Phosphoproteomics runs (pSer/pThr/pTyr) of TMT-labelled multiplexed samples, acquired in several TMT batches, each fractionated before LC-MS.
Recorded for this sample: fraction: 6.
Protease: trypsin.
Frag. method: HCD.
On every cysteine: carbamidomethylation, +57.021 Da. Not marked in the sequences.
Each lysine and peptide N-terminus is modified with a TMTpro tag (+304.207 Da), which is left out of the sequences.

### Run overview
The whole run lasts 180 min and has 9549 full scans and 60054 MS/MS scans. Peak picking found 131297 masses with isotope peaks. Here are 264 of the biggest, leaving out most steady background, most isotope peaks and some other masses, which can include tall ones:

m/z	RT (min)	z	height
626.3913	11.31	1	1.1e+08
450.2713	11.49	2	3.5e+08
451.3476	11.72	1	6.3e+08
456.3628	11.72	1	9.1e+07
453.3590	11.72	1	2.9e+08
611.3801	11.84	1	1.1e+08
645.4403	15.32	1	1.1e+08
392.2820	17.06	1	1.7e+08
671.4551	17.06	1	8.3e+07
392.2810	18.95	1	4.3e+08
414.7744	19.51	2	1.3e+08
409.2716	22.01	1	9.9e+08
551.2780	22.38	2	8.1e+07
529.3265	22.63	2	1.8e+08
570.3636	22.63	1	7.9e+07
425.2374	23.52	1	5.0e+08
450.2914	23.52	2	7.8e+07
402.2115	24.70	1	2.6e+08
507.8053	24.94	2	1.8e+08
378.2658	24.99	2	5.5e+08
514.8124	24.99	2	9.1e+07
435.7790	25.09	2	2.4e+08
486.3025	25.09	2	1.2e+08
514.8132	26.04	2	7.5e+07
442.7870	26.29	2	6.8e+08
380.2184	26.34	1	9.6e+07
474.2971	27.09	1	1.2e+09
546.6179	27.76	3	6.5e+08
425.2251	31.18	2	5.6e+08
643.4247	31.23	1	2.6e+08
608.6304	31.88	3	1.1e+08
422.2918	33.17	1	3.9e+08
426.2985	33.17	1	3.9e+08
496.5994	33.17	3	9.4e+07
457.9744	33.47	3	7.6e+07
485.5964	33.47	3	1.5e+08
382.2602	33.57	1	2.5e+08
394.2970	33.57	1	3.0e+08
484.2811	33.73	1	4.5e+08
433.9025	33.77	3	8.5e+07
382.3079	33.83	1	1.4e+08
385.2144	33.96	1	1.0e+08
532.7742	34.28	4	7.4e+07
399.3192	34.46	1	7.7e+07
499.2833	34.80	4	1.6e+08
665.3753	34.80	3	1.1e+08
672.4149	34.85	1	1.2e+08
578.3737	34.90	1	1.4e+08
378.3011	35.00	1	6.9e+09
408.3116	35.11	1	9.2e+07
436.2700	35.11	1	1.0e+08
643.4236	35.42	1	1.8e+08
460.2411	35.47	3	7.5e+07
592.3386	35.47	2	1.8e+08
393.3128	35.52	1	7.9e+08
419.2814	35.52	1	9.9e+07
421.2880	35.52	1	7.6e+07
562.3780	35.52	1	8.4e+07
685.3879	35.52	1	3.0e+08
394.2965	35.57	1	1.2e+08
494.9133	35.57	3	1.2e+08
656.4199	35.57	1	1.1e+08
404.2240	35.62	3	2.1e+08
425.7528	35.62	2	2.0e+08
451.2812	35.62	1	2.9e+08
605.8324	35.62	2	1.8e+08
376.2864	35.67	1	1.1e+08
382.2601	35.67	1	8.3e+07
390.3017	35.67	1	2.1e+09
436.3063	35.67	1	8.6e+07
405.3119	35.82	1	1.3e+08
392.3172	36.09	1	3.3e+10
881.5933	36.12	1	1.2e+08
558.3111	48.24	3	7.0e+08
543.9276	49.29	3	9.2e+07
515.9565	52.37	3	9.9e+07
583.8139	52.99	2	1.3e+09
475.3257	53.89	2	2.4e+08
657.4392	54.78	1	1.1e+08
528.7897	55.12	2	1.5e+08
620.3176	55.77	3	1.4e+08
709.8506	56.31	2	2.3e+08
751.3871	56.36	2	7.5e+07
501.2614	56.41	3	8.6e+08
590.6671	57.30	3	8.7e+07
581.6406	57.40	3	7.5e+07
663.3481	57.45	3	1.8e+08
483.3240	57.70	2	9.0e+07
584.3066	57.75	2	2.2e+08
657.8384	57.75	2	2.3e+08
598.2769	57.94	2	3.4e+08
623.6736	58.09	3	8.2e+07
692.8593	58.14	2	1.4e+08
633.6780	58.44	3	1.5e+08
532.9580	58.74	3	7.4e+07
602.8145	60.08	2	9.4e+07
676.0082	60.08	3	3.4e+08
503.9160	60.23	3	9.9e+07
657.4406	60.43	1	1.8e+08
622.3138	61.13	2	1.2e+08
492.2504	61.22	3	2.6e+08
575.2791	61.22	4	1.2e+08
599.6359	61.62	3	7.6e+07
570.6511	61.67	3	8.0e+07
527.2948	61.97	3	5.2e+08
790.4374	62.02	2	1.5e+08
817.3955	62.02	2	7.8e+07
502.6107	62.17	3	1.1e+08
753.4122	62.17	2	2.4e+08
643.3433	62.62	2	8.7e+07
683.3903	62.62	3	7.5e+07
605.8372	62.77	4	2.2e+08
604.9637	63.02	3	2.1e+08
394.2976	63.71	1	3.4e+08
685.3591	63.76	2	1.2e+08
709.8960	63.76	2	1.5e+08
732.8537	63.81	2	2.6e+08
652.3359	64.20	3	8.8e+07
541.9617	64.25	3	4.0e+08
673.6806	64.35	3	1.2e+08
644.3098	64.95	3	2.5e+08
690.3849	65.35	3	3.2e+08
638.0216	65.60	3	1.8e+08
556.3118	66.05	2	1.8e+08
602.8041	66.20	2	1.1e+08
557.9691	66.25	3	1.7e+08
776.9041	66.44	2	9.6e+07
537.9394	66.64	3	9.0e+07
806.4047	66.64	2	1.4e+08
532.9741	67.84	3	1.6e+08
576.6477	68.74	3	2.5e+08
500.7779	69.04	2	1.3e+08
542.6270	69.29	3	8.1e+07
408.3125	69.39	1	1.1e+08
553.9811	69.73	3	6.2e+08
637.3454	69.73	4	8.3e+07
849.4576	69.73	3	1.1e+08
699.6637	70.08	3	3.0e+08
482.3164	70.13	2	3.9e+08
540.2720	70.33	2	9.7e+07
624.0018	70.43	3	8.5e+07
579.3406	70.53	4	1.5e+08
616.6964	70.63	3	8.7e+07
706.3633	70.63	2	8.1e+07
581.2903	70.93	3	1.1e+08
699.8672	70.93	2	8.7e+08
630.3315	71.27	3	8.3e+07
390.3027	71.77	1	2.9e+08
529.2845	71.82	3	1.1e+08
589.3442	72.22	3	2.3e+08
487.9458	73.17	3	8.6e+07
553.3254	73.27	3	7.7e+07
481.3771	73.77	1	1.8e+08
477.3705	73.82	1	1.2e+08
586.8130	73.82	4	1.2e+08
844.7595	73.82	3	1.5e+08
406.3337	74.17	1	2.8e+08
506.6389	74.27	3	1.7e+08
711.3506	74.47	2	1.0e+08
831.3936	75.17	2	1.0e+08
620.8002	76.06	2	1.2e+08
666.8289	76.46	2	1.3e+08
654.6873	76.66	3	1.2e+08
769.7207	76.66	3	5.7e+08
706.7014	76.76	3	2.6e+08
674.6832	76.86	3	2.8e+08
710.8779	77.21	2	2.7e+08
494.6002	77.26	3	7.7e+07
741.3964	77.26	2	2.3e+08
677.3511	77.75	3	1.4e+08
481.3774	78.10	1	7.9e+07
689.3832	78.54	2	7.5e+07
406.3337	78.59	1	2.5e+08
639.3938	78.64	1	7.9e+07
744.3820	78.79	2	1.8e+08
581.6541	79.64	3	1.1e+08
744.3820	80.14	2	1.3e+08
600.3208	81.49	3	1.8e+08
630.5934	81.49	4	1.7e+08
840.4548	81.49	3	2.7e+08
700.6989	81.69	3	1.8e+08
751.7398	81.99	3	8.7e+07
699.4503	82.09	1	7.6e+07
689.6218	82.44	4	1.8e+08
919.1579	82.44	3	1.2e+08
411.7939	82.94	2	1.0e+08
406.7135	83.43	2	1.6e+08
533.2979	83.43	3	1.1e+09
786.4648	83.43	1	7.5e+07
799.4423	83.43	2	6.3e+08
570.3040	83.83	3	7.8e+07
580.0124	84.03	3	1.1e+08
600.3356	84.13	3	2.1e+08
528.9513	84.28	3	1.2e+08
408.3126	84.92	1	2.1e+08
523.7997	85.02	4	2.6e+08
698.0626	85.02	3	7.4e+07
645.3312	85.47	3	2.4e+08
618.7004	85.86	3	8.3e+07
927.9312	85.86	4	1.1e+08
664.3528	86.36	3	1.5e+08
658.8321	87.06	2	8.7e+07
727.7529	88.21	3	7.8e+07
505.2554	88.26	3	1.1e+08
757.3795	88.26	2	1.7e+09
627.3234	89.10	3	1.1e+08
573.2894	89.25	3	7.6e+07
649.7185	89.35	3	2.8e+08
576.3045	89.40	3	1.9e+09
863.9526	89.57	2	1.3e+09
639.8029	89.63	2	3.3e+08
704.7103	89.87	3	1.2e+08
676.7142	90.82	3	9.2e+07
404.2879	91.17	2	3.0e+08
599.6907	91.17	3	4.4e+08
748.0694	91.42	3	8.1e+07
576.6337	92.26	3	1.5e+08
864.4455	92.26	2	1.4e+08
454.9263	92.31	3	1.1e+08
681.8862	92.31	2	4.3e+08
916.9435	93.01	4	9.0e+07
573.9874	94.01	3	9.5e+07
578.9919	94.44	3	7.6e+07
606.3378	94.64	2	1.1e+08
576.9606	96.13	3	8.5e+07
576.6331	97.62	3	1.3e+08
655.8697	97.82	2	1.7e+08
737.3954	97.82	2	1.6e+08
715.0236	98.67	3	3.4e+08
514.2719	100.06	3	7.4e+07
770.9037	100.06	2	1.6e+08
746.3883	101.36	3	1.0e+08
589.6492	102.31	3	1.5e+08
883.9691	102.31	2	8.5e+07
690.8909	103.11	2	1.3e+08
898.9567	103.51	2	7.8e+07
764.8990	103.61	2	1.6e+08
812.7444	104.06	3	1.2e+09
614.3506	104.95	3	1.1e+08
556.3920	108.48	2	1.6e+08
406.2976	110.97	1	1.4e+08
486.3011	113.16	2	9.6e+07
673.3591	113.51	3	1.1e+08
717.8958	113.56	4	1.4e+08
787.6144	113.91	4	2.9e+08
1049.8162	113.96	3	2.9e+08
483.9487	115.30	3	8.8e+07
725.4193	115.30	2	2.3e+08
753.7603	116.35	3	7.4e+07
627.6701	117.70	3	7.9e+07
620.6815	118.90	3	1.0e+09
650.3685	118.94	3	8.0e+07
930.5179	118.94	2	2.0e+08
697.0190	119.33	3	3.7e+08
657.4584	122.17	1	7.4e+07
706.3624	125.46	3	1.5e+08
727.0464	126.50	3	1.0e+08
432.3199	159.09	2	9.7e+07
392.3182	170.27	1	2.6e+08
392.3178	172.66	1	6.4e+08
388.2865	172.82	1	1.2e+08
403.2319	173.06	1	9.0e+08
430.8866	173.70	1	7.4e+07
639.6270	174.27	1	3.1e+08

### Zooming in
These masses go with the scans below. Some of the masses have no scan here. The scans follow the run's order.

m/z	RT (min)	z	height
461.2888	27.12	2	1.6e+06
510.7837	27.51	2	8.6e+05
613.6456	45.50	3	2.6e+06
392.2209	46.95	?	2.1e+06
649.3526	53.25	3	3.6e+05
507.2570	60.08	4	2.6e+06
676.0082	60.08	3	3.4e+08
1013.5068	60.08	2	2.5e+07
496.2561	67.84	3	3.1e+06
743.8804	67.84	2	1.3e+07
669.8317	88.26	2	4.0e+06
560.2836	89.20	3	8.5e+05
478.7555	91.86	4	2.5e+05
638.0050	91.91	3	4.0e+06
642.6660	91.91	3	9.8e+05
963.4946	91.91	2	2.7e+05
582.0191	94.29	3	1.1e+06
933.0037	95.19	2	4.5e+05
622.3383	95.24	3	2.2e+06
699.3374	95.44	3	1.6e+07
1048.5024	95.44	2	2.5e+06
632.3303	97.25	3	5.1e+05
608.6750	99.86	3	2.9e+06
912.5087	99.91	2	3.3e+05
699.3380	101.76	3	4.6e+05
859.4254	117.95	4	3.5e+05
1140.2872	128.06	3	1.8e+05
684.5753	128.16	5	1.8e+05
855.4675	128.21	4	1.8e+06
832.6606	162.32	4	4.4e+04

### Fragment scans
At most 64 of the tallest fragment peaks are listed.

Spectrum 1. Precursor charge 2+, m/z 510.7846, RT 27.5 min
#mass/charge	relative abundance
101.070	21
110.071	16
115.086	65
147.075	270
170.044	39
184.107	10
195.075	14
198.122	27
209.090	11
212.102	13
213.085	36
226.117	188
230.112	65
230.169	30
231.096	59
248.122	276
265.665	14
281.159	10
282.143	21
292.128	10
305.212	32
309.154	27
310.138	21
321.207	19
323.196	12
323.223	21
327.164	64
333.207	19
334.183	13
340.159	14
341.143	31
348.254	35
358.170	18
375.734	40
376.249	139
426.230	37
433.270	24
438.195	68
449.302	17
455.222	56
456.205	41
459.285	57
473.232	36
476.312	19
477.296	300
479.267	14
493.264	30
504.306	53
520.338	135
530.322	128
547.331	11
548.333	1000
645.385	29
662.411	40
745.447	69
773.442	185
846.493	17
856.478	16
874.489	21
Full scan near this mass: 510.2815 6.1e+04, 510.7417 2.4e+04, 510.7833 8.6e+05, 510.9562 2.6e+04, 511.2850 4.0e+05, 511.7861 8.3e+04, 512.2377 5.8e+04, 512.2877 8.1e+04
Shortlist:
#1 ATAPQTQ (confidence 99%)
Interpreted peaks: y1 = 147.075; y2 = 248.122; y4 = 473.232; b1 = 376.249; b2 = 477.296; b3 = 548.333; b4 = 645.385; b5 = 773.442; b6 = 874.489; y2-H2O = 230.112; y2-NH3 = 231.096; y3-H2O = 358.170; y4-H2O = 455.222; y4-NH3 = 456.205; b2-H2O = 459.285; b3-H2O = 530.322; b6-H2O = 856.478; a1 = 348.254; a2 = 449.302; a3 = 520.338; a5 = 745.447; a6 = 846.493; int. PQ-CO = 198.122; int. PQ = 226.117; int. PQT-H2O = 309.154; int. PQT = 327.164; Q immonium = 101.070; intact tag = 305.212

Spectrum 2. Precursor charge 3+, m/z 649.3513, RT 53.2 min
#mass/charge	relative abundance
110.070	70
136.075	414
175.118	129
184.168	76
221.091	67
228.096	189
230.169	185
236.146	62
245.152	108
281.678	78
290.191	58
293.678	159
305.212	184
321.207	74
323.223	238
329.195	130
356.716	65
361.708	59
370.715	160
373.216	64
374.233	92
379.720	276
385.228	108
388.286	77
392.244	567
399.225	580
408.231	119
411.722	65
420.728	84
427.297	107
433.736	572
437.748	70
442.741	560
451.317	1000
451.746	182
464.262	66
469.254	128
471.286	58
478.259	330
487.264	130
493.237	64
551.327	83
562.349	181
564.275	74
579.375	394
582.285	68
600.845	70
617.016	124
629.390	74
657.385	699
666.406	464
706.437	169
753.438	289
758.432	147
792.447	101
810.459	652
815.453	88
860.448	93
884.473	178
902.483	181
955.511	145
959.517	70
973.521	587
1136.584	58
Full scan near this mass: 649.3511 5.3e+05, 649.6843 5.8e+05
Shortlist:
#1 SPPATGSAYGSSQK (confidence 99%)
Interpreted peaks: y1 = 451.317; y2 = 579.375; y2++ = 290.191; y3 = 666.406; y4 = 753.438; y5 = 810.459; y6++ = 487.264; b1 = 392.244; b4 = 657.385; b5 = 758.432; b6 = 815.453; b7 = 902.483; b8 = 973.521; b9 = 1136.584; y2-NH3 = 562.349; y2-NH3++ = 281.678; y5-H2O = 792.447; y6-H2O++ = 478.259; b2-H2O = 471.286; b7-H2O = 884.473; b8-H2O = 955.511; a4 = 629.390; int. YG = 221.091; Y immonium = 136.075; intact tag = 305.212

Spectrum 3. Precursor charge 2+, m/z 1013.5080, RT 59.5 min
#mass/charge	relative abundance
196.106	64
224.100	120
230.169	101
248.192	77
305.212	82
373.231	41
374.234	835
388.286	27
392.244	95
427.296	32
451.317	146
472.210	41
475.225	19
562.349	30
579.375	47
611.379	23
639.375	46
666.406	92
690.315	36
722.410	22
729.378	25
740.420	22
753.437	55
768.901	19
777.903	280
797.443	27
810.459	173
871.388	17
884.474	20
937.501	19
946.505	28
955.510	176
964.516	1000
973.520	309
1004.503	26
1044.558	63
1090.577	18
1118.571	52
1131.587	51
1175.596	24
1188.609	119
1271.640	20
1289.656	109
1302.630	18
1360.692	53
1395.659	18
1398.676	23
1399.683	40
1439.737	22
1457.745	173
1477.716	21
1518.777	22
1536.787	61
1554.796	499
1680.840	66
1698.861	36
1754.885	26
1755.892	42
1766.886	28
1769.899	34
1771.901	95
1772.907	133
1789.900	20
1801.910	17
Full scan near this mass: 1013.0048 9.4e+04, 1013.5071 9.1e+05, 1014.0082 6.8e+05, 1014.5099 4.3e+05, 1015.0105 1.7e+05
Against scan 2, the neutral mass is about 79.97 Da heavier. Shared peaks include scan 2's y1, y2, y3, y4 and y5. Moved by the same mass: scan 2's b1 to 472.210.
Shortlist:
#1 S[+79.9663]PPATGSAYGSSQK (confidence 99%)
Interpreted peaks: y1 = 451.317; y2 = 579.375; y3 = 666.406; y4 = 753.437; y5 = 810.459; y6 = 973.520; y7 = 1044.558; y8 = 1131.587; y9 = 1188.609; y10 = 1289.656; y11 = 1360.692; y12 = 1457.745; y12++ = 729.378; y13 = 1554.796; y13++ = 777.903; b1 = 472.210; y2-NH3 = 562.349; y10-H2O = 1271.640; y12-H2O = 1439.737; y13-H2O = 1536.787; y13-H2O++ = 768.901; b4-H3PO4 = 639.375; b5-H3PO4 = 740.420; b6-H3PO4 = 797.443; b7-H3PO4 = 884.474; b8-H3PO4 = 955.510; b9-H3PO4 = 1118.571; b10-H3PO4 = 1175.596; b13-H3PO4 = 1477.716; precursor-H3PO4++ = 964.516; precursor-H2O++ = 1004.503; intact tag = 305.212

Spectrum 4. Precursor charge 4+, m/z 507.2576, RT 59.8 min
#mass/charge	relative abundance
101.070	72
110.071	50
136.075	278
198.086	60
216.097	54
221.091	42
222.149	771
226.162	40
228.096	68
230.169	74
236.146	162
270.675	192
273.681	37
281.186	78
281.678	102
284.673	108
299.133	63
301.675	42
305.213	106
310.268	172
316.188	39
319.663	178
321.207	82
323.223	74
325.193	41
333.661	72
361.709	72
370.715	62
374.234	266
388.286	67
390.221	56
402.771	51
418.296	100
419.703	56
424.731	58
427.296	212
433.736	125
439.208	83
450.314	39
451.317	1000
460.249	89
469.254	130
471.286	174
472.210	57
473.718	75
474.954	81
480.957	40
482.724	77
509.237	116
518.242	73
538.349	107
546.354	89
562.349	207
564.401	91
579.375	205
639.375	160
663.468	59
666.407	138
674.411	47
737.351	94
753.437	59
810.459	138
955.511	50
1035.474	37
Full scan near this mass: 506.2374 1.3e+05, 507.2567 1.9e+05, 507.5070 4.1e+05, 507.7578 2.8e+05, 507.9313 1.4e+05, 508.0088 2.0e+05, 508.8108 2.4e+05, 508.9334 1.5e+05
The same neutral mass as scan 3, in a different charge state and at about the same time. The peaks in common include that scan's b1, y1, y2, y3, y4 and y5.
Shortlist:
#1 S[+79.9663]PPATGSAYGSSQK (confidence 99%)
Interpreted peaks: y1 = 451.317; y1++ = 226.162; y2 = 579.375; y3 = 666.407; y4 = 753.437; y5 = 810.459; b1 = 472.210; b4 = 737.351; y2-NH3 = 562.349; y2-NH3++ = 281.678; y3-NH3++ = 325.193; b2-H3PO4 = 471.286; b4-H3PO4 = 639.375; b8-H3PO4 = 955.511; b8-H2O = 1035.474; int. GSA-H2O = 198.086; int. GSA = 216.097; Q immonium = 101.070; Y immonium = 136.075; intact tag = 305.213

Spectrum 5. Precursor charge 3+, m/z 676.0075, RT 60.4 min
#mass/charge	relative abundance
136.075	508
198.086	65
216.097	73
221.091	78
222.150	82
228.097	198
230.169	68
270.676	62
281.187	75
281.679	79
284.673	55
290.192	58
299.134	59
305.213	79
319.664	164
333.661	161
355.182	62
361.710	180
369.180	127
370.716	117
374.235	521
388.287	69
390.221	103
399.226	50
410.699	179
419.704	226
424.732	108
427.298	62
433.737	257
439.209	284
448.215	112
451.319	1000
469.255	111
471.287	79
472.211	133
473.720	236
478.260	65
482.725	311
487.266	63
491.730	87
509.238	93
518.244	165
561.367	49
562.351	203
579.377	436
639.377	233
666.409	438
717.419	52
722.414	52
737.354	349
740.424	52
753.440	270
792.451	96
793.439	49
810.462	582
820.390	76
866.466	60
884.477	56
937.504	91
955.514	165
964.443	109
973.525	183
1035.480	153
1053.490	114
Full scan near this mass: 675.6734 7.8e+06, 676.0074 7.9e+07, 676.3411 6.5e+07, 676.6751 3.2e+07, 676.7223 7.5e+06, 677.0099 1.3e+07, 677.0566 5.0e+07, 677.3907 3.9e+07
Same neutral mass as scan 4, in a different charge state. The peaks in common include scan 4's b1, b4, y1, y2, y3, y4 and y5.
Shortlist:
#1 S[+79.9663]PPATGSAYGSSQK (confidence 99%)
Interpreted peaks: y1 = 451.319; y2 = 579.377; y2++ = 290.192; y3 = 666.409; y4 = 753.440; y5 = 810.462; y6 = 973.525; y6++ = 487.266; b1 = 472.211; b4 = 737.354; b8 = 1053.490; y2-H2O = 561.367; y2-NH3 = 562.351; y2-NH3++ = 281.679; y5-H2O = 792.451; y5-NH3 = 793.439; y6-H2O++ = 478.260; b2-H3PO4 = 471.287; b4-H3PO4 = 639.377; b5-H3PO4 = 740.424; b5-H2O = 820.390; b7-H3PO4 = 884.477; b7-H2O = 964.443; b8-H3PO4 = 955.514; b8-H2O = 1035.480; int. SQ-H2O = 198.086; int. SQ = 216.097; int. YG = 221.091; Y immonium = 136.075; intact tag = 305.213

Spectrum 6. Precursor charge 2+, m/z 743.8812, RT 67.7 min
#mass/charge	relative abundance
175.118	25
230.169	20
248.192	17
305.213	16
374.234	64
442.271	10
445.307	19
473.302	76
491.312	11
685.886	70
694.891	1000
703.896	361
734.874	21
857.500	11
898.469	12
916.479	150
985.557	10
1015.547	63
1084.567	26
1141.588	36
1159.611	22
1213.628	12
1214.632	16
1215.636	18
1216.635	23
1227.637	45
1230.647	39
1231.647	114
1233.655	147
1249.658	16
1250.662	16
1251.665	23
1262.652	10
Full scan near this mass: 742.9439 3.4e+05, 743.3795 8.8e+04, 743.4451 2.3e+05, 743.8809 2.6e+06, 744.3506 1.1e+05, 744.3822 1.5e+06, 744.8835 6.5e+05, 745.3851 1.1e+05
Shortlist:
#1 S[+79.9663]VPSSLQASAR (confidence 99%)
Interpreted peaks: y1 = 175.118; y9 = 916.479; y10 = 1015.547; y9-H2O = 898.469; b2-H3PO4 = 473.302; b6-H3PO4 = 857.500; b7-H3PO4 = 985.557; precursor-H3PO4++ = 694.891; precursor-H2O++ = 734.874; intact tag = 305.213

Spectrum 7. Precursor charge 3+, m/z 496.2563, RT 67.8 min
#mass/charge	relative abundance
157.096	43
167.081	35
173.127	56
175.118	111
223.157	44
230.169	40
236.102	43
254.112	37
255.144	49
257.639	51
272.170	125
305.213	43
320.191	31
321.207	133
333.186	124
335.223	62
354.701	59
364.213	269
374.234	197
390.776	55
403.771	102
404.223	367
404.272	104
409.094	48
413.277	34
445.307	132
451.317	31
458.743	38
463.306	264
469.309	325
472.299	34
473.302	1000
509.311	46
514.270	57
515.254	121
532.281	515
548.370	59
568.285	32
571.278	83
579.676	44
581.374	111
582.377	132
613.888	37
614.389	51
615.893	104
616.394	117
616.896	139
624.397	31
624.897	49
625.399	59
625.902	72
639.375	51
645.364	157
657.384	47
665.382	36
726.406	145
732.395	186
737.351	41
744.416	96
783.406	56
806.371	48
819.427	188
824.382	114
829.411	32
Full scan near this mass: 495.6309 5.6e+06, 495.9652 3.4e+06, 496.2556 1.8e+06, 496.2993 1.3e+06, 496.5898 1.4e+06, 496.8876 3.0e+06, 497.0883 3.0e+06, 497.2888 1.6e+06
Shortlist:
#1 S[+79.9663]VPSSLQASAR (confidence 99%)
Interpreted peaks: y1 = 175.118; y3 = 333.186; y4 = 404.223; y5 = 532.281; y6 = 645.364; y7 = 732.395; y8 = 819.427; y9++ = 458.743; b2 = 571.278; y5-H2O = 514.270; y5-NH3 = 515.254; y5-H2O++ = 257.639; b2-H3PO4 = 473.302; b4-H3PO4 = 657.384; b4-H2O = 737.351; b5-H3PO4 = 744.416; b5-H2O = 824.382; intact tag = 305.213

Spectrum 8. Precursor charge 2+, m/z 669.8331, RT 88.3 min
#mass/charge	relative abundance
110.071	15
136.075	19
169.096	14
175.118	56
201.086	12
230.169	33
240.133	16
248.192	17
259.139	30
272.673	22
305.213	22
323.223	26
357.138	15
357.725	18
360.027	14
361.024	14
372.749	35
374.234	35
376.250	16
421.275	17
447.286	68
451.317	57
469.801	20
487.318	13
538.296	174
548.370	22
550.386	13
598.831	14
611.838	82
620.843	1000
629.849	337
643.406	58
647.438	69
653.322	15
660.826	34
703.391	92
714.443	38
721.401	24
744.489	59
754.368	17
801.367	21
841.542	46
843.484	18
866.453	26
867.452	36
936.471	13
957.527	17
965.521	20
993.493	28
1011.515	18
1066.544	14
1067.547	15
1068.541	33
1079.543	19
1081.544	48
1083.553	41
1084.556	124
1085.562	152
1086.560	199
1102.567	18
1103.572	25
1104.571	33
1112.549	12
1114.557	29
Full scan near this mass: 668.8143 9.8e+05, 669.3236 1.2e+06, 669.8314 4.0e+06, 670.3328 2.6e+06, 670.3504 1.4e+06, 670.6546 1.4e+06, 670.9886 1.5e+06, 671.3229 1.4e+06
Shortlist:
#1 S[+79.9663]LTDYVTR (confidence 99%)
Interpreted peaks: y1 = 175.118; y4 = 538.296; y5 = 653.322; y6 = 754.368; y7 = 867.452; b4 = 801.367; y2-NH3 = 259.139; b2-H3PO4 = 487.318; b4-H3PO4 = 703.391; b5-H3PO4 = 866.453; b6-H3PO4 = 965.521; precursor-H3PO4++ = 620.843; precursor-H2O++ = 660.826; Y immonium = 136.075; intact tag = 305.213

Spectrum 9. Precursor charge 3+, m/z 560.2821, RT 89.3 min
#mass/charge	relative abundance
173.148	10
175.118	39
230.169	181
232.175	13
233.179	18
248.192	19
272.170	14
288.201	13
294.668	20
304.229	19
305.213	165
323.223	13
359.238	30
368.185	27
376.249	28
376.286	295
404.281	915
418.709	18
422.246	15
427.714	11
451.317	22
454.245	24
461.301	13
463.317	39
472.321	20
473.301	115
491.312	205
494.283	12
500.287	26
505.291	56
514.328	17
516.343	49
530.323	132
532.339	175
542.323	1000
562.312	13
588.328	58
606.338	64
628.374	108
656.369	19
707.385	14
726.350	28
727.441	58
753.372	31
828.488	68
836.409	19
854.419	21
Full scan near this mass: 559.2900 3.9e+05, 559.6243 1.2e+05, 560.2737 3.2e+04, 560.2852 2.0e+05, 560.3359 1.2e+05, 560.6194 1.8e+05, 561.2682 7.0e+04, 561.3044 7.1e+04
Shortlist:
#1 AETM[+15.9949]TVS[+79.9663]SLAIR (confidence 55%)
#2 AETM[+15.9949]TVSS[+79.9663]LAIR (confidence 45%)
The fragments leave the site open.
Interpreted peaks for the first candidate: y1 = 175.118; y2 = 288.201; y3 = 359.238; y4 = 472.321; y6 = 726.350; b1 = 376.249; b2 = 505.291; b3 = 606.338; b4 = 753.372; b5 = 854.419; y5-NH3 = 542.323; y6-H3PO4 = 628.374; y7-H3PO4 = 727.441; y8-H3PO4 = 828.488; b3-H2O = 588.328; b5-H2O = 836.409; intact tag = 305.213

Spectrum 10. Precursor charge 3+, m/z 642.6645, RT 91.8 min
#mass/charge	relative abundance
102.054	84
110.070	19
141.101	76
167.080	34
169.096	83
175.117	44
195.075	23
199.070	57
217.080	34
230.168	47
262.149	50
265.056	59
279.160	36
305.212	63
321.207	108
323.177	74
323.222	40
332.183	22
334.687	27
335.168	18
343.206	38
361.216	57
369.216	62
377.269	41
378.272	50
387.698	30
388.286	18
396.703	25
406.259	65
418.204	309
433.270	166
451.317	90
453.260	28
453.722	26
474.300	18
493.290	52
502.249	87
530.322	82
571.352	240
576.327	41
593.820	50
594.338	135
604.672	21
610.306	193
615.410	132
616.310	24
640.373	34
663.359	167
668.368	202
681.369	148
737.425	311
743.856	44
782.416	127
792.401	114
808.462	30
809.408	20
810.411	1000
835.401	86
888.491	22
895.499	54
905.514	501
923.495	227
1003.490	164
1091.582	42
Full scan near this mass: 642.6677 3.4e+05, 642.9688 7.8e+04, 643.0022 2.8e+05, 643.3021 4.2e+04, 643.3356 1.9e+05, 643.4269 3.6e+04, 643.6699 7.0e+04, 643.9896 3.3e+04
Shortlist:
#1 TSTSEIPAPS[+79.9663]PIVSR (confidence 99%)
Interpreted peaks: y1 = 175.117; y2 = 262.149; y3 = 361.216; y4 = 474.300; y5 = 571.352; y7 = 835.401; y7++ = 418.204; y8++ = 453.722; y9 = 1003.490; y9++ = 502.249; b1 = 406.259; b2 = 493.290; b3 = 594.338; b4 = 681.369; b5 = 810.411; b6 = 923.495; b8 = 1091.582; y3-H2O = 343.206; y6-H3PO4 = 640.373; y7-H3PO4 = 737.425; y7-H3PO4++ = 369.216; y8-H3PO4 = 808.462; y9-H3PO4 = 905.514; y9-H3PO4++ = 453.260; y13-H3PO4++ = 668.368; b3-H2O = 576.327; b4-H2O = 663.359; b5-H2O = 792.401; a5 = 782.416; a6 = 895.499; int. PA-CO = 141.101; int. PA = 169.096; int. SE-H2O = 199.070; int. SE = 217.080; int. PS[+79.9663] = 265.056; E immonium = 102.054; intact tag = 305.212

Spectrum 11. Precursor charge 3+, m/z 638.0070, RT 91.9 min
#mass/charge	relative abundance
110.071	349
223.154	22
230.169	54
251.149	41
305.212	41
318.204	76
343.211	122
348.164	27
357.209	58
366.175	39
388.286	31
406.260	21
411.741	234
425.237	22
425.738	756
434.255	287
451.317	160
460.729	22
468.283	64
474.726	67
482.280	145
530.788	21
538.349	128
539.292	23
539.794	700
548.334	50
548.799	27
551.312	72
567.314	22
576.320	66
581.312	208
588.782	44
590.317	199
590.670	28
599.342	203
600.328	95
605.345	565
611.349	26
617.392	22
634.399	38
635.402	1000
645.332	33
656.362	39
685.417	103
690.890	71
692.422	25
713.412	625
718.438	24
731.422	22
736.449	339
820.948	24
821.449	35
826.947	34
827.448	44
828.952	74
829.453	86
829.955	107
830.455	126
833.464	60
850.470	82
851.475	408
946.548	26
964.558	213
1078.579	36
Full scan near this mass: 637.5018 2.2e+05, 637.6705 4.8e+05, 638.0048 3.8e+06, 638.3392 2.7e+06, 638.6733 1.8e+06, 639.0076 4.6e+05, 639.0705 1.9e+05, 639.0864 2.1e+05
Shortlist:
#1 EPS[+79.9663]LHLDTPSK (confidence 98%)
Interpreted peaks: y1 = 451.317; y2 = 538.349; y3 = 635.402; y3++ = 318.204; y4 = 736.449; y5 = 851.475; y6 = 964.558; y7++ = 551.312; b1 = 434.255; b5++ = 474.726; b7++ = 588.782; y3-H2O = 617.392; y4-H2O = 718.438; y5-H2O = 833.464; y6-H2O = 946.548; y8-NH3++ = 599.342; y10-H3PO4++ = 690.890; b3-H3PO4 = 600.328; b4-H3PO4 = 713.412; b5-H3PO4 = 850.470; b5-H3PO4++ = 425.738; b6-H3PO4++ = 482.280; b7-H3PO4 = 1078.579; b7-H3PO4++ = 539.794; b8-H3PO4++ = 590.317; a1 = 406.260; precursor-H3PO4+++ = 605.345; int. LH-CO = 223.154; int. LH = 251.149; int. HLD = 366.175; H immonium = 110.071; intact tag = 305.212

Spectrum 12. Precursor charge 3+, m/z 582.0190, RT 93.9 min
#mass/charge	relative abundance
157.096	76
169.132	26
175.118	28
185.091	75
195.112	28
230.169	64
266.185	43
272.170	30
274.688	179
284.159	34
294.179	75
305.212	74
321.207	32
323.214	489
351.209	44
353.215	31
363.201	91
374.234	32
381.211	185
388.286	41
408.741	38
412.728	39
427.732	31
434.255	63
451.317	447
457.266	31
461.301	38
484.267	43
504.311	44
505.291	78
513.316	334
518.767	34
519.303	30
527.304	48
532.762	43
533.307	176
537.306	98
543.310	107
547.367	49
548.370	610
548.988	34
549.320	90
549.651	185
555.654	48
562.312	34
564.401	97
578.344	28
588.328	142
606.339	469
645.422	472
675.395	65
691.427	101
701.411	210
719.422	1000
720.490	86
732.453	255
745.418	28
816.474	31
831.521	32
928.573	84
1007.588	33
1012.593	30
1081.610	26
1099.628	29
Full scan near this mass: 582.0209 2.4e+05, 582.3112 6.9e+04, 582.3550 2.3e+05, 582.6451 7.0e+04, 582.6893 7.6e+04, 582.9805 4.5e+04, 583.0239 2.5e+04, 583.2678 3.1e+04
Shortlist:
#1 EATLPPVSPPK (confidence 99%)
Interpreted peaks: y1 = 451.317; y2 = 548.370; y2++ = 274.688; y3 = 645.422; y3++ = 323.214; y4 = 732.453; y5 = 831.521; y6 = 928.573; y7++ = 513.316; b1 = 434.255; b2 = 505.291; b3 = 606.339; b4 = 719.422; b5 = 816.474; b7 = 1012.593; b8 = 1099.628; y7-H2O++ = 504.311; b3-H2O = 588.328; b4-H2O = 701.411; b8-H2O = 1081.610; a3 = 578.344; a4 = 691.427; int. SP-CO = 157.096; int. SP = 185.091; int. PP = 195.112; int. PVS = 284.159; int. PPV = 294.179; int. PPVS = 381.211; intact tag = 305.212

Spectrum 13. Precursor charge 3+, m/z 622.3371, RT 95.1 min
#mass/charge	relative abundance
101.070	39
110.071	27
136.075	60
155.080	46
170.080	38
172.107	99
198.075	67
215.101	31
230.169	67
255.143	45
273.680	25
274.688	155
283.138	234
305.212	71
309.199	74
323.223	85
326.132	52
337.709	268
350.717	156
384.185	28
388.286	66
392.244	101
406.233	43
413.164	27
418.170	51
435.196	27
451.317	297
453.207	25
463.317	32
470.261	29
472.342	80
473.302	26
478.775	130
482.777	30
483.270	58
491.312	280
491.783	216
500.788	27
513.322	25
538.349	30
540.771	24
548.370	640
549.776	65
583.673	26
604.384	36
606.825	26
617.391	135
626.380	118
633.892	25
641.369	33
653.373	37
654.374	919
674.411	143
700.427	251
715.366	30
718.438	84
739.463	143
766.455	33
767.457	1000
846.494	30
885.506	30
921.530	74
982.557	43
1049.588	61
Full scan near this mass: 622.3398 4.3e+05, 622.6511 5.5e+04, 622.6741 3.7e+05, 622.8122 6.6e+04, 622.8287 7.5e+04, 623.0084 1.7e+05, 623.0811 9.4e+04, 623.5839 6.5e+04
Shortlist:
#1 SVYLPGQTS[+79.9663]PK (confidence 99%)
Interpreted peaks: y1 = 451.317; y2 = 548.370; y2++ = 274.688; y3 = 715.366; y7++ = 549.776; b1 = 392.244; b2 = 491.312; b3 = 654.374; b4 = 767.457; b6 = 921.530; b7 = 1049.588; y3-H3PO4 = 617.391; y3-H3PO4++ = 309.199; y4-H3PO4 = 718.438; y7-H3PO4++ = 500.788; y7-H2O++ = 540.771; b2-H2O = 473.302; b5-H2O = 846.494; a2 = 463.317; a3 = 626.380; a4 = 739.463; int. PG = 155.080; int. PGQ = 283.138; int. PGQT = 384.185; Q immonium = 101.070; Y immonium = 136.075; intact tag = 305.212

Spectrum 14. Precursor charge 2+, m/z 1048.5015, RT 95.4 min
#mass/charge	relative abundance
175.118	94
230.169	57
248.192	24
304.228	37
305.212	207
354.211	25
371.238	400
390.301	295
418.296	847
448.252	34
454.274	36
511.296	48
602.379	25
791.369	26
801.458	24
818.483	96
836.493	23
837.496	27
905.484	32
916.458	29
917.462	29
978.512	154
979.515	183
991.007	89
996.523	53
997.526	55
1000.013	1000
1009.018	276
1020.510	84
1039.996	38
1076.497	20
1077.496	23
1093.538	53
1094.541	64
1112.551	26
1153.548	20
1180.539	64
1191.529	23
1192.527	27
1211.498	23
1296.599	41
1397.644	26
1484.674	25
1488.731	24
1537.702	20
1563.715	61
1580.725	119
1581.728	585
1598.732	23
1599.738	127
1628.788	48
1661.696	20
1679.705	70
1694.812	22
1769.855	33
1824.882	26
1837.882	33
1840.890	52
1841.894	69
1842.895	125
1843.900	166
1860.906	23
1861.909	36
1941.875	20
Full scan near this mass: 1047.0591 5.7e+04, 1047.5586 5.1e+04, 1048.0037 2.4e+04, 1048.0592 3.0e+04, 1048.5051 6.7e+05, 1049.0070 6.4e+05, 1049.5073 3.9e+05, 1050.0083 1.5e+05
Shortlist:
#1 LPSTSDDCPPIGT[+79.9663]PVR (confidence 99%)
Interpreted peaks: y1 = 175.118; y3 = 371.238; y8 = 916.458; y9 = 1076.497; b1 = 418.296; b3 = 602.379; b6 = 905.484; b7 = 1020.510; b8 = 1180.539; y3-NH3 = 354.211; y4-H3PO4 = 454.274; y5-H3PO4 = 511.296; y8-H3PO4 = 818.483; y9-H3PO4 = 978.512; y10-H3PO4 = 1093.538; y15-H3PO4 = 1580.725; a1 = 390.301; intact tag = 305.212; y8 13C = 917.462; y9-H3PO4 13C = 979.515; y9 13C = 1077.496; y10-H3PO4 13C = 1094.541

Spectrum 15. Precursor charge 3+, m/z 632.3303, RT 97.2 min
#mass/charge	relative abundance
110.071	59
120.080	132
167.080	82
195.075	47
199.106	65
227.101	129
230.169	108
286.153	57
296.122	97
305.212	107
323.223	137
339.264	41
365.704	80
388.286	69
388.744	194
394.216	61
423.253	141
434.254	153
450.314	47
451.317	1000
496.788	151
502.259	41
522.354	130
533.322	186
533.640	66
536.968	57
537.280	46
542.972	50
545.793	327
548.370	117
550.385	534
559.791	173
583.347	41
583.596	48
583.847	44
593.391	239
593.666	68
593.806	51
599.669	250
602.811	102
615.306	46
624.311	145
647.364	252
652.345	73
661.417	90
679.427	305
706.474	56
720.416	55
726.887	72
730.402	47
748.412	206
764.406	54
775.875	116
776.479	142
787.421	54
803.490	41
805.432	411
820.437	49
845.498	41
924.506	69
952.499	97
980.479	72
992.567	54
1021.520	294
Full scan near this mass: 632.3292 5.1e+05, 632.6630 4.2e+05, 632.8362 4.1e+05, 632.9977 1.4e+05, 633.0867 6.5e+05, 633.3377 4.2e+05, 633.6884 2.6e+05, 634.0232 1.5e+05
Shortlist:
#1 EVNTGFS[+79.9663]PEVK (confidence 99%)
Interpreted peaks: y1 = 451.317; y2 = 550.385; y3 = 679.427; y4 = 776.479; y4++ = 388.744; b1 = 434.254; b2 = 533.322; b3 = 647.364; b4 = 748.412; b5 = 805.432; b6 = 952.499; y3-H2O = 661.417; y5-H3PO4 = 845.498; y5-H3PO4++ = 423.253; y6-H3PO4 = 992.567; y6-H3PO4++ = 496.788; b4-H2O = 730.402; b5-H2O = 787.421; b7-H3PO4 = 1021.520; a4 = 720.416; a6 = 924.506; precursor-H3PO4+++ = 599.669; int. PE-CO = 199.106; int. PE = 227.101; F immonium = 120.080; intact tag = 305.212

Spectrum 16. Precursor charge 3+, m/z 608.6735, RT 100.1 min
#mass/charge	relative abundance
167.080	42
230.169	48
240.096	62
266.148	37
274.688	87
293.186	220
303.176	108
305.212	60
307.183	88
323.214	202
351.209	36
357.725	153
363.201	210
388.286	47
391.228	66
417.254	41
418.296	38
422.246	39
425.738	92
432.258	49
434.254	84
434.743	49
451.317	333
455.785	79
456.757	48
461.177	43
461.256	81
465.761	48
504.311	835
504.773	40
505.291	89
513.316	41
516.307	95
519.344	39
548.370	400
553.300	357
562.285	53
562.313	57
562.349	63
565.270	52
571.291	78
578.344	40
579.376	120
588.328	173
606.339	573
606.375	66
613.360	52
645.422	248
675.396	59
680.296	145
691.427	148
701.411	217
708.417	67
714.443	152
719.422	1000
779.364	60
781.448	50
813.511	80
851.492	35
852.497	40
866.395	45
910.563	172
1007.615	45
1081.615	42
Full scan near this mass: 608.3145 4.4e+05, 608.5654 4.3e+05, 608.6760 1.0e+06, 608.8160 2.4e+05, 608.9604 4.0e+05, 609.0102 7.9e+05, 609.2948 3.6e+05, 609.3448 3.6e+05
Relative to scan 12, this peptide measures about 79.96 Da heavier. Recurring here: scan 12's b2, b3, b4, y1, y2, y2++, y3 and y3++. Moved by the same mass, divided by the ion's charge: that scan's y7++ to 553.300.
Shortlist:
#1 EATLPPVS[+79.9663]PPK (confidence 99%)
Interpreted peaks: y1 = 451.317; y2 = 548.370; y2++ = 274.688; y3 = 645.422; y3++ = 323.214; y6++ = 504.773; y7++ = 553.300; b1 = 434.254; b2 = 505.291; b3 = 606.339; b4 = 719.422; y4-H3PO4 = 714.443; y4-H3PO4++ = 357.725; y5-H3PO4 = 813.511; y6-H3PO4 = 910.563; y6-H3PO4++ = 455.785; y7-H3PO4 = 1007.615; y7-H3PO4++ = 504.311; b3-H2O = 588.328; b4-H2O = 701.411; b8-H3PO4 = 1081.615; a3 = 578.344; a4 = 691.427; int. PPVS[+79.9663] = 461.177; intact tag = 305.212

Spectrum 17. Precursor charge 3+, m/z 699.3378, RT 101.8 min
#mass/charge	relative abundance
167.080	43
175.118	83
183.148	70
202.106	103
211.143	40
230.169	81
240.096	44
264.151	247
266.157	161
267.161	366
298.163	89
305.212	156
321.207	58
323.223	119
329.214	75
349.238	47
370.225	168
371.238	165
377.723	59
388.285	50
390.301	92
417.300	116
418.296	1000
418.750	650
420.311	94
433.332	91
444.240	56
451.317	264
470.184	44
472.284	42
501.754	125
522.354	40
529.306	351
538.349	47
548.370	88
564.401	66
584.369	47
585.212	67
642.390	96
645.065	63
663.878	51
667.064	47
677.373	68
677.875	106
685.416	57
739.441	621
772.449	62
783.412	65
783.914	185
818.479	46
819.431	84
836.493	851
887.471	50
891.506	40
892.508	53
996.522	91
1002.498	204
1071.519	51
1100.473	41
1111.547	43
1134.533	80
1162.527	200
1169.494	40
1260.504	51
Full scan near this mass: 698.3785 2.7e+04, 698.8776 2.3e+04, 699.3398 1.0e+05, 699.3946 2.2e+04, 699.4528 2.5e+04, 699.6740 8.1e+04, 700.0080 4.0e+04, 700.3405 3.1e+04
The same neutral mass as scan 14, in a different charge state, but 6 min later. A modification may sit on another residue here, which would move the fragments between the two sites. Shared peaks include that scan's b1, y1 and y3.
Shortlist:
#1 LPS[+79.9663]TSDDCPPIGTPVR (confidence 60%)
#2 LPSTS[+79.9663]DDCPPIGTPVR (confidence 20%)
#3 LPST[+79.9663]SDDCPPIGTPVR (confidence 15%)
The fragments leave the site open.
Interpreted peaks for the first candidate: y1 = 175.118; y3 = 371.238; y4 = 472.284; y5 = 529.306; y6 = 642.390; y7 = 739.441; y7++ = 370.225; y8 = 836.493; y8++ = 418.750; y9 = 996.522; y10 = 1111.547; b1 = 418.296; b7 = 1100.473; b8 = 1260.504; y8-H2O = 818.479; b3-H3PO4 = 584.369; b4-H3PO4 = 685.416; b5-H3PO4 = 772.449; b6-H3PO4 = 887.471; b7-H3PO4 = 1002.498; b8-H3PO4 = 1162.527; a1 = 390.301; int. PI-CO = 183.148; int. PI = 211.143; intact tag = 305.212

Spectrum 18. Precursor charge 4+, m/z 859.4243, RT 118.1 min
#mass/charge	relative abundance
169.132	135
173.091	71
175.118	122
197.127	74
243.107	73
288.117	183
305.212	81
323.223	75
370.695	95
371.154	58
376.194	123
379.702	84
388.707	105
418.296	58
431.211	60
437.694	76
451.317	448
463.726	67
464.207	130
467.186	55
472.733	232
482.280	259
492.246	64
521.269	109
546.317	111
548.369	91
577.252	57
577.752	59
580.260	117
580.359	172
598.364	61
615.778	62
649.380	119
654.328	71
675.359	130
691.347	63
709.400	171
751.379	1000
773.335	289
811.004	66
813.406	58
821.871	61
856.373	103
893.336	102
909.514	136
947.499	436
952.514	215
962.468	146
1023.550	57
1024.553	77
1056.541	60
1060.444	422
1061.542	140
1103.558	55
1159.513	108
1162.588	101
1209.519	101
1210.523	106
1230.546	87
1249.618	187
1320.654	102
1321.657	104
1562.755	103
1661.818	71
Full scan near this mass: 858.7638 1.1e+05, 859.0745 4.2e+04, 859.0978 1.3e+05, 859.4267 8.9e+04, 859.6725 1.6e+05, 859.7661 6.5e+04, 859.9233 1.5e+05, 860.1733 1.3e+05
Shortlist:
#1 TS[+79.9663]AETADVATSELLVNQASTNPVPGDGLHR (confidence 75%)
#2 T[+79.9663]SAETADVATSELLVNQASTNPVPGDGLHR (confidence 25%)
The fragments leave the site open.
Interpreted peaks for the first candidate: y1 = 175.118; y4 = 482.280; y6 = 654.328; y7 = 751.379; y7++ = 376.194; y9 = 947.499; y10 = 1061.542; y11 = 1162.588; y12 = 1249.618; y13 = 1320.654; y15 = 1562.755; y16 = 1661.818; b4 = 773.335; b7 = 1060.444; b8 = 1159.513; b9 = 1230.546; b3-H3PO4 = 546.317; b4-H3PO4 = 675.359; b5-H2O = 856.373; b7-H3PO4 = 962.468; int. PV-CO = 169.132; int. TA = 173.091; int. PV = 197.127; int. NQ = 243.107; int. TAD = 288.117; int. TSEL = 431.211; intact tag = 305.212; y13 13C = 1321.657

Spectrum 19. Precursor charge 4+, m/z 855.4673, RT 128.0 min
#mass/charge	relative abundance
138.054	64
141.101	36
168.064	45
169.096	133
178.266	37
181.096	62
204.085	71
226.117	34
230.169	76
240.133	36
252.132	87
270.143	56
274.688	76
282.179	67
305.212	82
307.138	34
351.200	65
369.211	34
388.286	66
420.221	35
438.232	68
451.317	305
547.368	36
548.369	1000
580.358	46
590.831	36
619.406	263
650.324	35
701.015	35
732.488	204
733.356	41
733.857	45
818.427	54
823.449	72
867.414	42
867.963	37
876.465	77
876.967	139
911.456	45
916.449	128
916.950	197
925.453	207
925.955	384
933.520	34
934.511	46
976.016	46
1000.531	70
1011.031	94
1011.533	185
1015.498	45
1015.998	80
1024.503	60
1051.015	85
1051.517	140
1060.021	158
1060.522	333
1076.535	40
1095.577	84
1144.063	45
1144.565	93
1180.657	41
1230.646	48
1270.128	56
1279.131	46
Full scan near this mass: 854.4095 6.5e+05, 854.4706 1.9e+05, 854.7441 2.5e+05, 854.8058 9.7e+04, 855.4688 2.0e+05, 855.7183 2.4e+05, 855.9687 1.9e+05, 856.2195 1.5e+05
Shortlist:
#1 QEAGQIS[+79.9663]PNRPTSVPTAPALSSIIAPK (confidence 85%)
Interpreted peaks: y1 = 451.317; y2 = 548.369; y2++ = 274.688; y3 = 619.406; y4 = 732.488; b5 = 818.427; b10++ = 733.356; b14++ = 925.453; b16++ = 1024.503; b17++ = 1060.021; b19++ = 1144.063; b7-H3PO4 = 1000.531; b13-NH3++ = 867.414; b14-H3PO4++ = 876.465; b14-H2O++ = 916.449; b16-H2O++ = 1015.498; b16-NH3++ = 1015.998; b17-H3PO4++ = 1011.031; b17-H2O++ = 1051.015; b17-NH3++ = 1051.517; b22-NH3++ = 1279.131; int. AP-CO = 141.101; int. AP = 169.096; int. APA = 240.133; int. PTA-H2O = 252.132; int. PTA = 270.143; int. PAL = 282.179; int. VPTA = 369.211; int. PTAPA = 438.232; intact tag = 305.212; b10++ 13C = 733.857; b14-H3PO4++ 13C = 876.967; b14-H2O++ 13C = 916.950; b14++ 13C = 925.955; b17-H3PO4++ 13C = 1011.533; b17++ 13C = 1060.522; b19++ 13C = 1144.565

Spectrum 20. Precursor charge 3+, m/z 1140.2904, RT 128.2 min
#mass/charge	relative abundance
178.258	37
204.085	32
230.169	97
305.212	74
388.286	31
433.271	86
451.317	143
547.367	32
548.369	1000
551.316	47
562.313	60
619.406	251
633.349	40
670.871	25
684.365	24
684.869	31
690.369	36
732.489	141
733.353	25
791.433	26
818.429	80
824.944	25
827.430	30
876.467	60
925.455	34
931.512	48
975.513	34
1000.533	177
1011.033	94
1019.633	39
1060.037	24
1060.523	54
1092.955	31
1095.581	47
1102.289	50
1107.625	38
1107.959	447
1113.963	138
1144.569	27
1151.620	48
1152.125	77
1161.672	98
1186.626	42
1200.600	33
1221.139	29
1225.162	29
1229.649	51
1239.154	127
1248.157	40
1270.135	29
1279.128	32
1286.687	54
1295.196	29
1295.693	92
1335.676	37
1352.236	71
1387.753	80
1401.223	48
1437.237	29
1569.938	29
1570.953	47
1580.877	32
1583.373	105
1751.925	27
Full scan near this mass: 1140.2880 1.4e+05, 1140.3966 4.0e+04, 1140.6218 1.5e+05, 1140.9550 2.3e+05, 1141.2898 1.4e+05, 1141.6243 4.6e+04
The same neutral mass as scan 19, in a different charge state and at about the same time. Recurring here: that scan's b5, b10++, b14++, y1, y2, y3 and y4.
Shortlist:
#1 QEAGQIS[+79.9663]PNRPTSVPTAPALSSIIAPK (confidence 99%)
Interpreted peaks: y1 = 451.317; y2 = 548.369; y3 = 619.406; y4 = 732.489; y7 = 1019.633; y13 = 1569.938; b1 = 433.271; b2 = 562.313; b3 = 633.349; b4 = 690.369; b5 = 818.429; b6 = 931.512; b10++ = 733.353; b14++ = 925.455; b20++ = 1200.600; b7-H3PO4 = 1000.533; b10-H3PO4++ = 684.365; b14-H3PO4 = 1751.925; b14-H3PO4++ = 876.467; b16-H3PO4++ = 975.513; b17-H3PO4++ = 1011.033; b20-H3PO4++ = 1151.620; b22-NH3++ = 1279.128; b23-H3PO4++ = 1295.196; b23-NH3++ = 1335.676; precursor-H3PO4+++ = 1107.625; int. PTAPAL = 551.316; intact tag = 305.212; b10-H3PO4++ 13C = 684.869; b20-H3PO4++ 13C = 1152.125; y13 13C = 1570.953

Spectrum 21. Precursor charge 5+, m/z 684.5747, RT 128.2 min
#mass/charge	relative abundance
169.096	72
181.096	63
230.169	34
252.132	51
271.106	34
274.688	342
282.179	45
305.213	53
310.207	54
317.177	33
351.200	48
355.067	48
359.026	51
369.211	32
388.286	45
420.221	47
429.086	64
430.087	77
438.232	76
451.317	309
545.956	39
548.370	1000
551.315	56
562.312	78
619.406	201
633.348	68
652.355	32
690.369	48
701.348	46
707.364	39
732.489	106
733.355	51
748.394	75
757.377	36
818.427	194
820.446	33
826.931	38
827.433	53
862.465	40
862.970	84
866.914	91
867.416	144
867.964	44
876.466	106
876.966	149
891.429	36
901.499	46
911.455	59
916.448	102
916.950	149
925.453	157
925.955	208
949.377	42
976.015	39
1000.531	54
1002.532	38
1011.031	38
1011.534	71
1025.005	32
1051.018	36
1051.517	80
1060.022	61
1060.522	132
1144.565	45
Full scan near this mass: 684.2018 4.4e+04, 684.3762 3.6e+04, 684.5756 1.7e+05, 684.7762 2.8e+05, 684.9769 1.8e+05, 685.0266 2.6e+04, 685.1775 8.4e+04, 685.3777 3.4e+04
Same neutral mass as scan 19, in a different charge state and at about the same time. Shared peaks include scan 19's b10++, b14++, b17++, y1, y2, y2++, y3 and y4.
Shortlist:
#1 QEAGQIS[+79.9663]PNRPTSVPTAPALSSIIAPK (confidence 95%)
Interpreted peaks: y1 = 451.317; y2 = 548.370; y2++ = 274.688; y3 = 619.406; y3++ = 310.207; y4 = 732.489; b2 = 562.312; b3 = 633.348; b4 = 690.369; b5 = 818.427; b10++ = 733.355; b14++ = 925.453; b17++ = 1060.022; b7-H3PO4 = 1000.531; b13-H3PO4++ = 826.931; b13-H2O++ = 866.914; b14-H3PO4++ = 876.466; b14-H2O++ = 916.448; b17-H3PO4++ = 1011.031; b17-H2O++ = 1051.018; b17-NH3++ = 1051.517; int. AP = 169.096; int. PAL = 282.179; int. VPTA = 369.211; int. PTAPA = 438.232; int. PTAPAL = 551.315; intact tag = 305.213; b13-H3PO4++ 13C = 827.433; b13-H2O++ 13C = 867.416; b14-H3PO4++ 13C = 876.966; b14-H2O++ 13C = 916.950; b14++ 13C = 925.955; b17-H3PO4++ 13C = 1011.534; b17++ 13C = 1060.522

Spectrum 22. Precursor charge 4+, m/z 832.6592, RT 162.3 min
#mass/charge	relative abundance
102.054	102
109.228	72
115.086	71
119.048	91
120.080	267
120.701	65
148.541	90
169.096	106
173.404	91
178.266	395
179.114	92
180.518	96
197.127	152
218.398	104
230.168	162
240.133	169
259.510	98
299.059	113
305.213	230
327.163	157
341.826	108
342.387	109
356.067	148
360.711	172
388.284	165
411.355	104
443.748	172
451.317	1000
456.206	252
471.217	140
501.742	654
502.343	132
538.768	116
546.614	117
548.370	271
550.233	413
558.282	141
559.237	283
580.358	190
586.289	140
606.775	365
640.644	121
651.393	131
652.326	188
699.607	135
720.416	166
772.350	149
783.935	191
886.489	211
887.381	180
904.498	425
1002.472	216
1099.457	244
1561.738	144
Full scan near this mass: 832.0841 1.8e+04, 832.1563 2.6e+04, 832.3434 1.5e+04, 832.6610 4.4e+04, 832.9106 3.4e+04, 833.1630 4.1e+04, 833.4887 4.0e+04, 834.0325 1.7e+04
Shortlist:
#1 GSGS[+79.9663]VDETLFALPAASEPVIPSS[+79.9663]AEK (confidence 50%)
#2 GS[+79.9663]GSVDETLFALPAASEPVIPSS[+79.9663]AEK (confidence 40%)
The fragments leave the site open.
Interpreted peaks for the first candidate: y1 = 451.317; y2 = 580.358; y3 = 651.393; y6 = 1002.472; y6++ = 501.742; y7++ = 558.282; b5 = 772.350; b6 = 887.381; b12 = 1561.738; y4-H3PO4 = 720.416; y4-H3PO4++ = 360.711; y6-H3PO4 = 904.498; b8-H2O = 1099.457; int. PAA = 240.133; int. PAAS = 327.163; int. PAASE = 456.206; E immonium = 102.054; F immonium = 120.080; intact tag = 305.213

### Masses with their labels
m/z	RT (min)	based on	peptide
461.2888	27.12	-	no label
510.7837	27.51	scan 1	ATAPQTQ
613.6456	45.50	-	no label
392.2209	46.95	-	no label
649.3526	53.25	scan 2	SPPATGSAYGSSQK
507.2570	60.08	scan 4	S[+79.9663]PPATGSAYGSSQK
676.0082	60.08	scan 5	S[+79.9663]PPATGSAYGSSQK
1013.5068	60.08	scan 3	S[+79.9663]PPATGSAYGSSQK
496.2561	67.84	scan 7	S[+79.9663]VPSSLQASAR
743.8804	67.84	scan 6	S[+79.9663]VPSSLQASAR
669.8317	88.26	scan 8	S[+79.9663]LTDYVTR
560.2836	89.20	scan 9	AETM[+15.9949]TVS[+79.9663]SLAIR (site uncertain)
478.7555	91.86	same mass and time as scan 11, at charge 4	EPS[+79.9663]LHLDTPSK
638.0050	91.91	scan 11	EPS[+79.9663]LHLDTPSK
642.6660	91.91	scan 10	TSTSEIPAPS[+79.9663]PIVSR
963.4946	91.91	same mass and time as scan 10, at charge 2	TSTSEIPAPS[+79.9663]PIVSR
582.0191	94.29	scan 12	EATLPPVSPPK
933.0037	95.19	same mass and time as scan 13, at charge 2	SVYLPGQTS[+79.9663]PK
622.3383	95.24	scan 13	SVYLPGQTS[+79.9663]PK
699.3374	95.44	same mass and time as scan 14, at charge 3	LPSTSDDCPPIGT[+79.9663]PVR
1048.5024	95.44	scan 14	LPSTSDDCPPIGT[+79.9663]PVR
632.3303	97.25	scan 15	EVNTGFS[+79.9663]PEVK
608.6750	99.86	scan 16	EATLPPVS[+79.9663]PPK
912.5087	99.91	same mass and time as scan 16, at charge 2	EATLPPVS[+79.9663]PPK
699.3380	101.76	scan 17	LPS[+79.9663]TSDDCPPIGTPVR (site uncertain)
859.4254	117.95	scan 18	TS[+79.9663]AETADVATSELLVNQASTNPVPGDGLHR (site uncertain)
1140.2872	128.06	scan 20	QEAGQIS[+79.9663]PNRPTSVPTAPALSSIIAPK
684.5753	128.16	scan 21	QEAGQIS[+79.9663]PNRPTSVPTAPALSSIIAPK
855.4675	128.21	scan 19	QEAGQIS[+79.9663]PNRPTSVPTAPALSSIIAPK
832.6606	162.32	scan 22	GSGS[+79.9663]VDETLFALPAASEPVIPSS[+79.9663]AEK (site uncertain)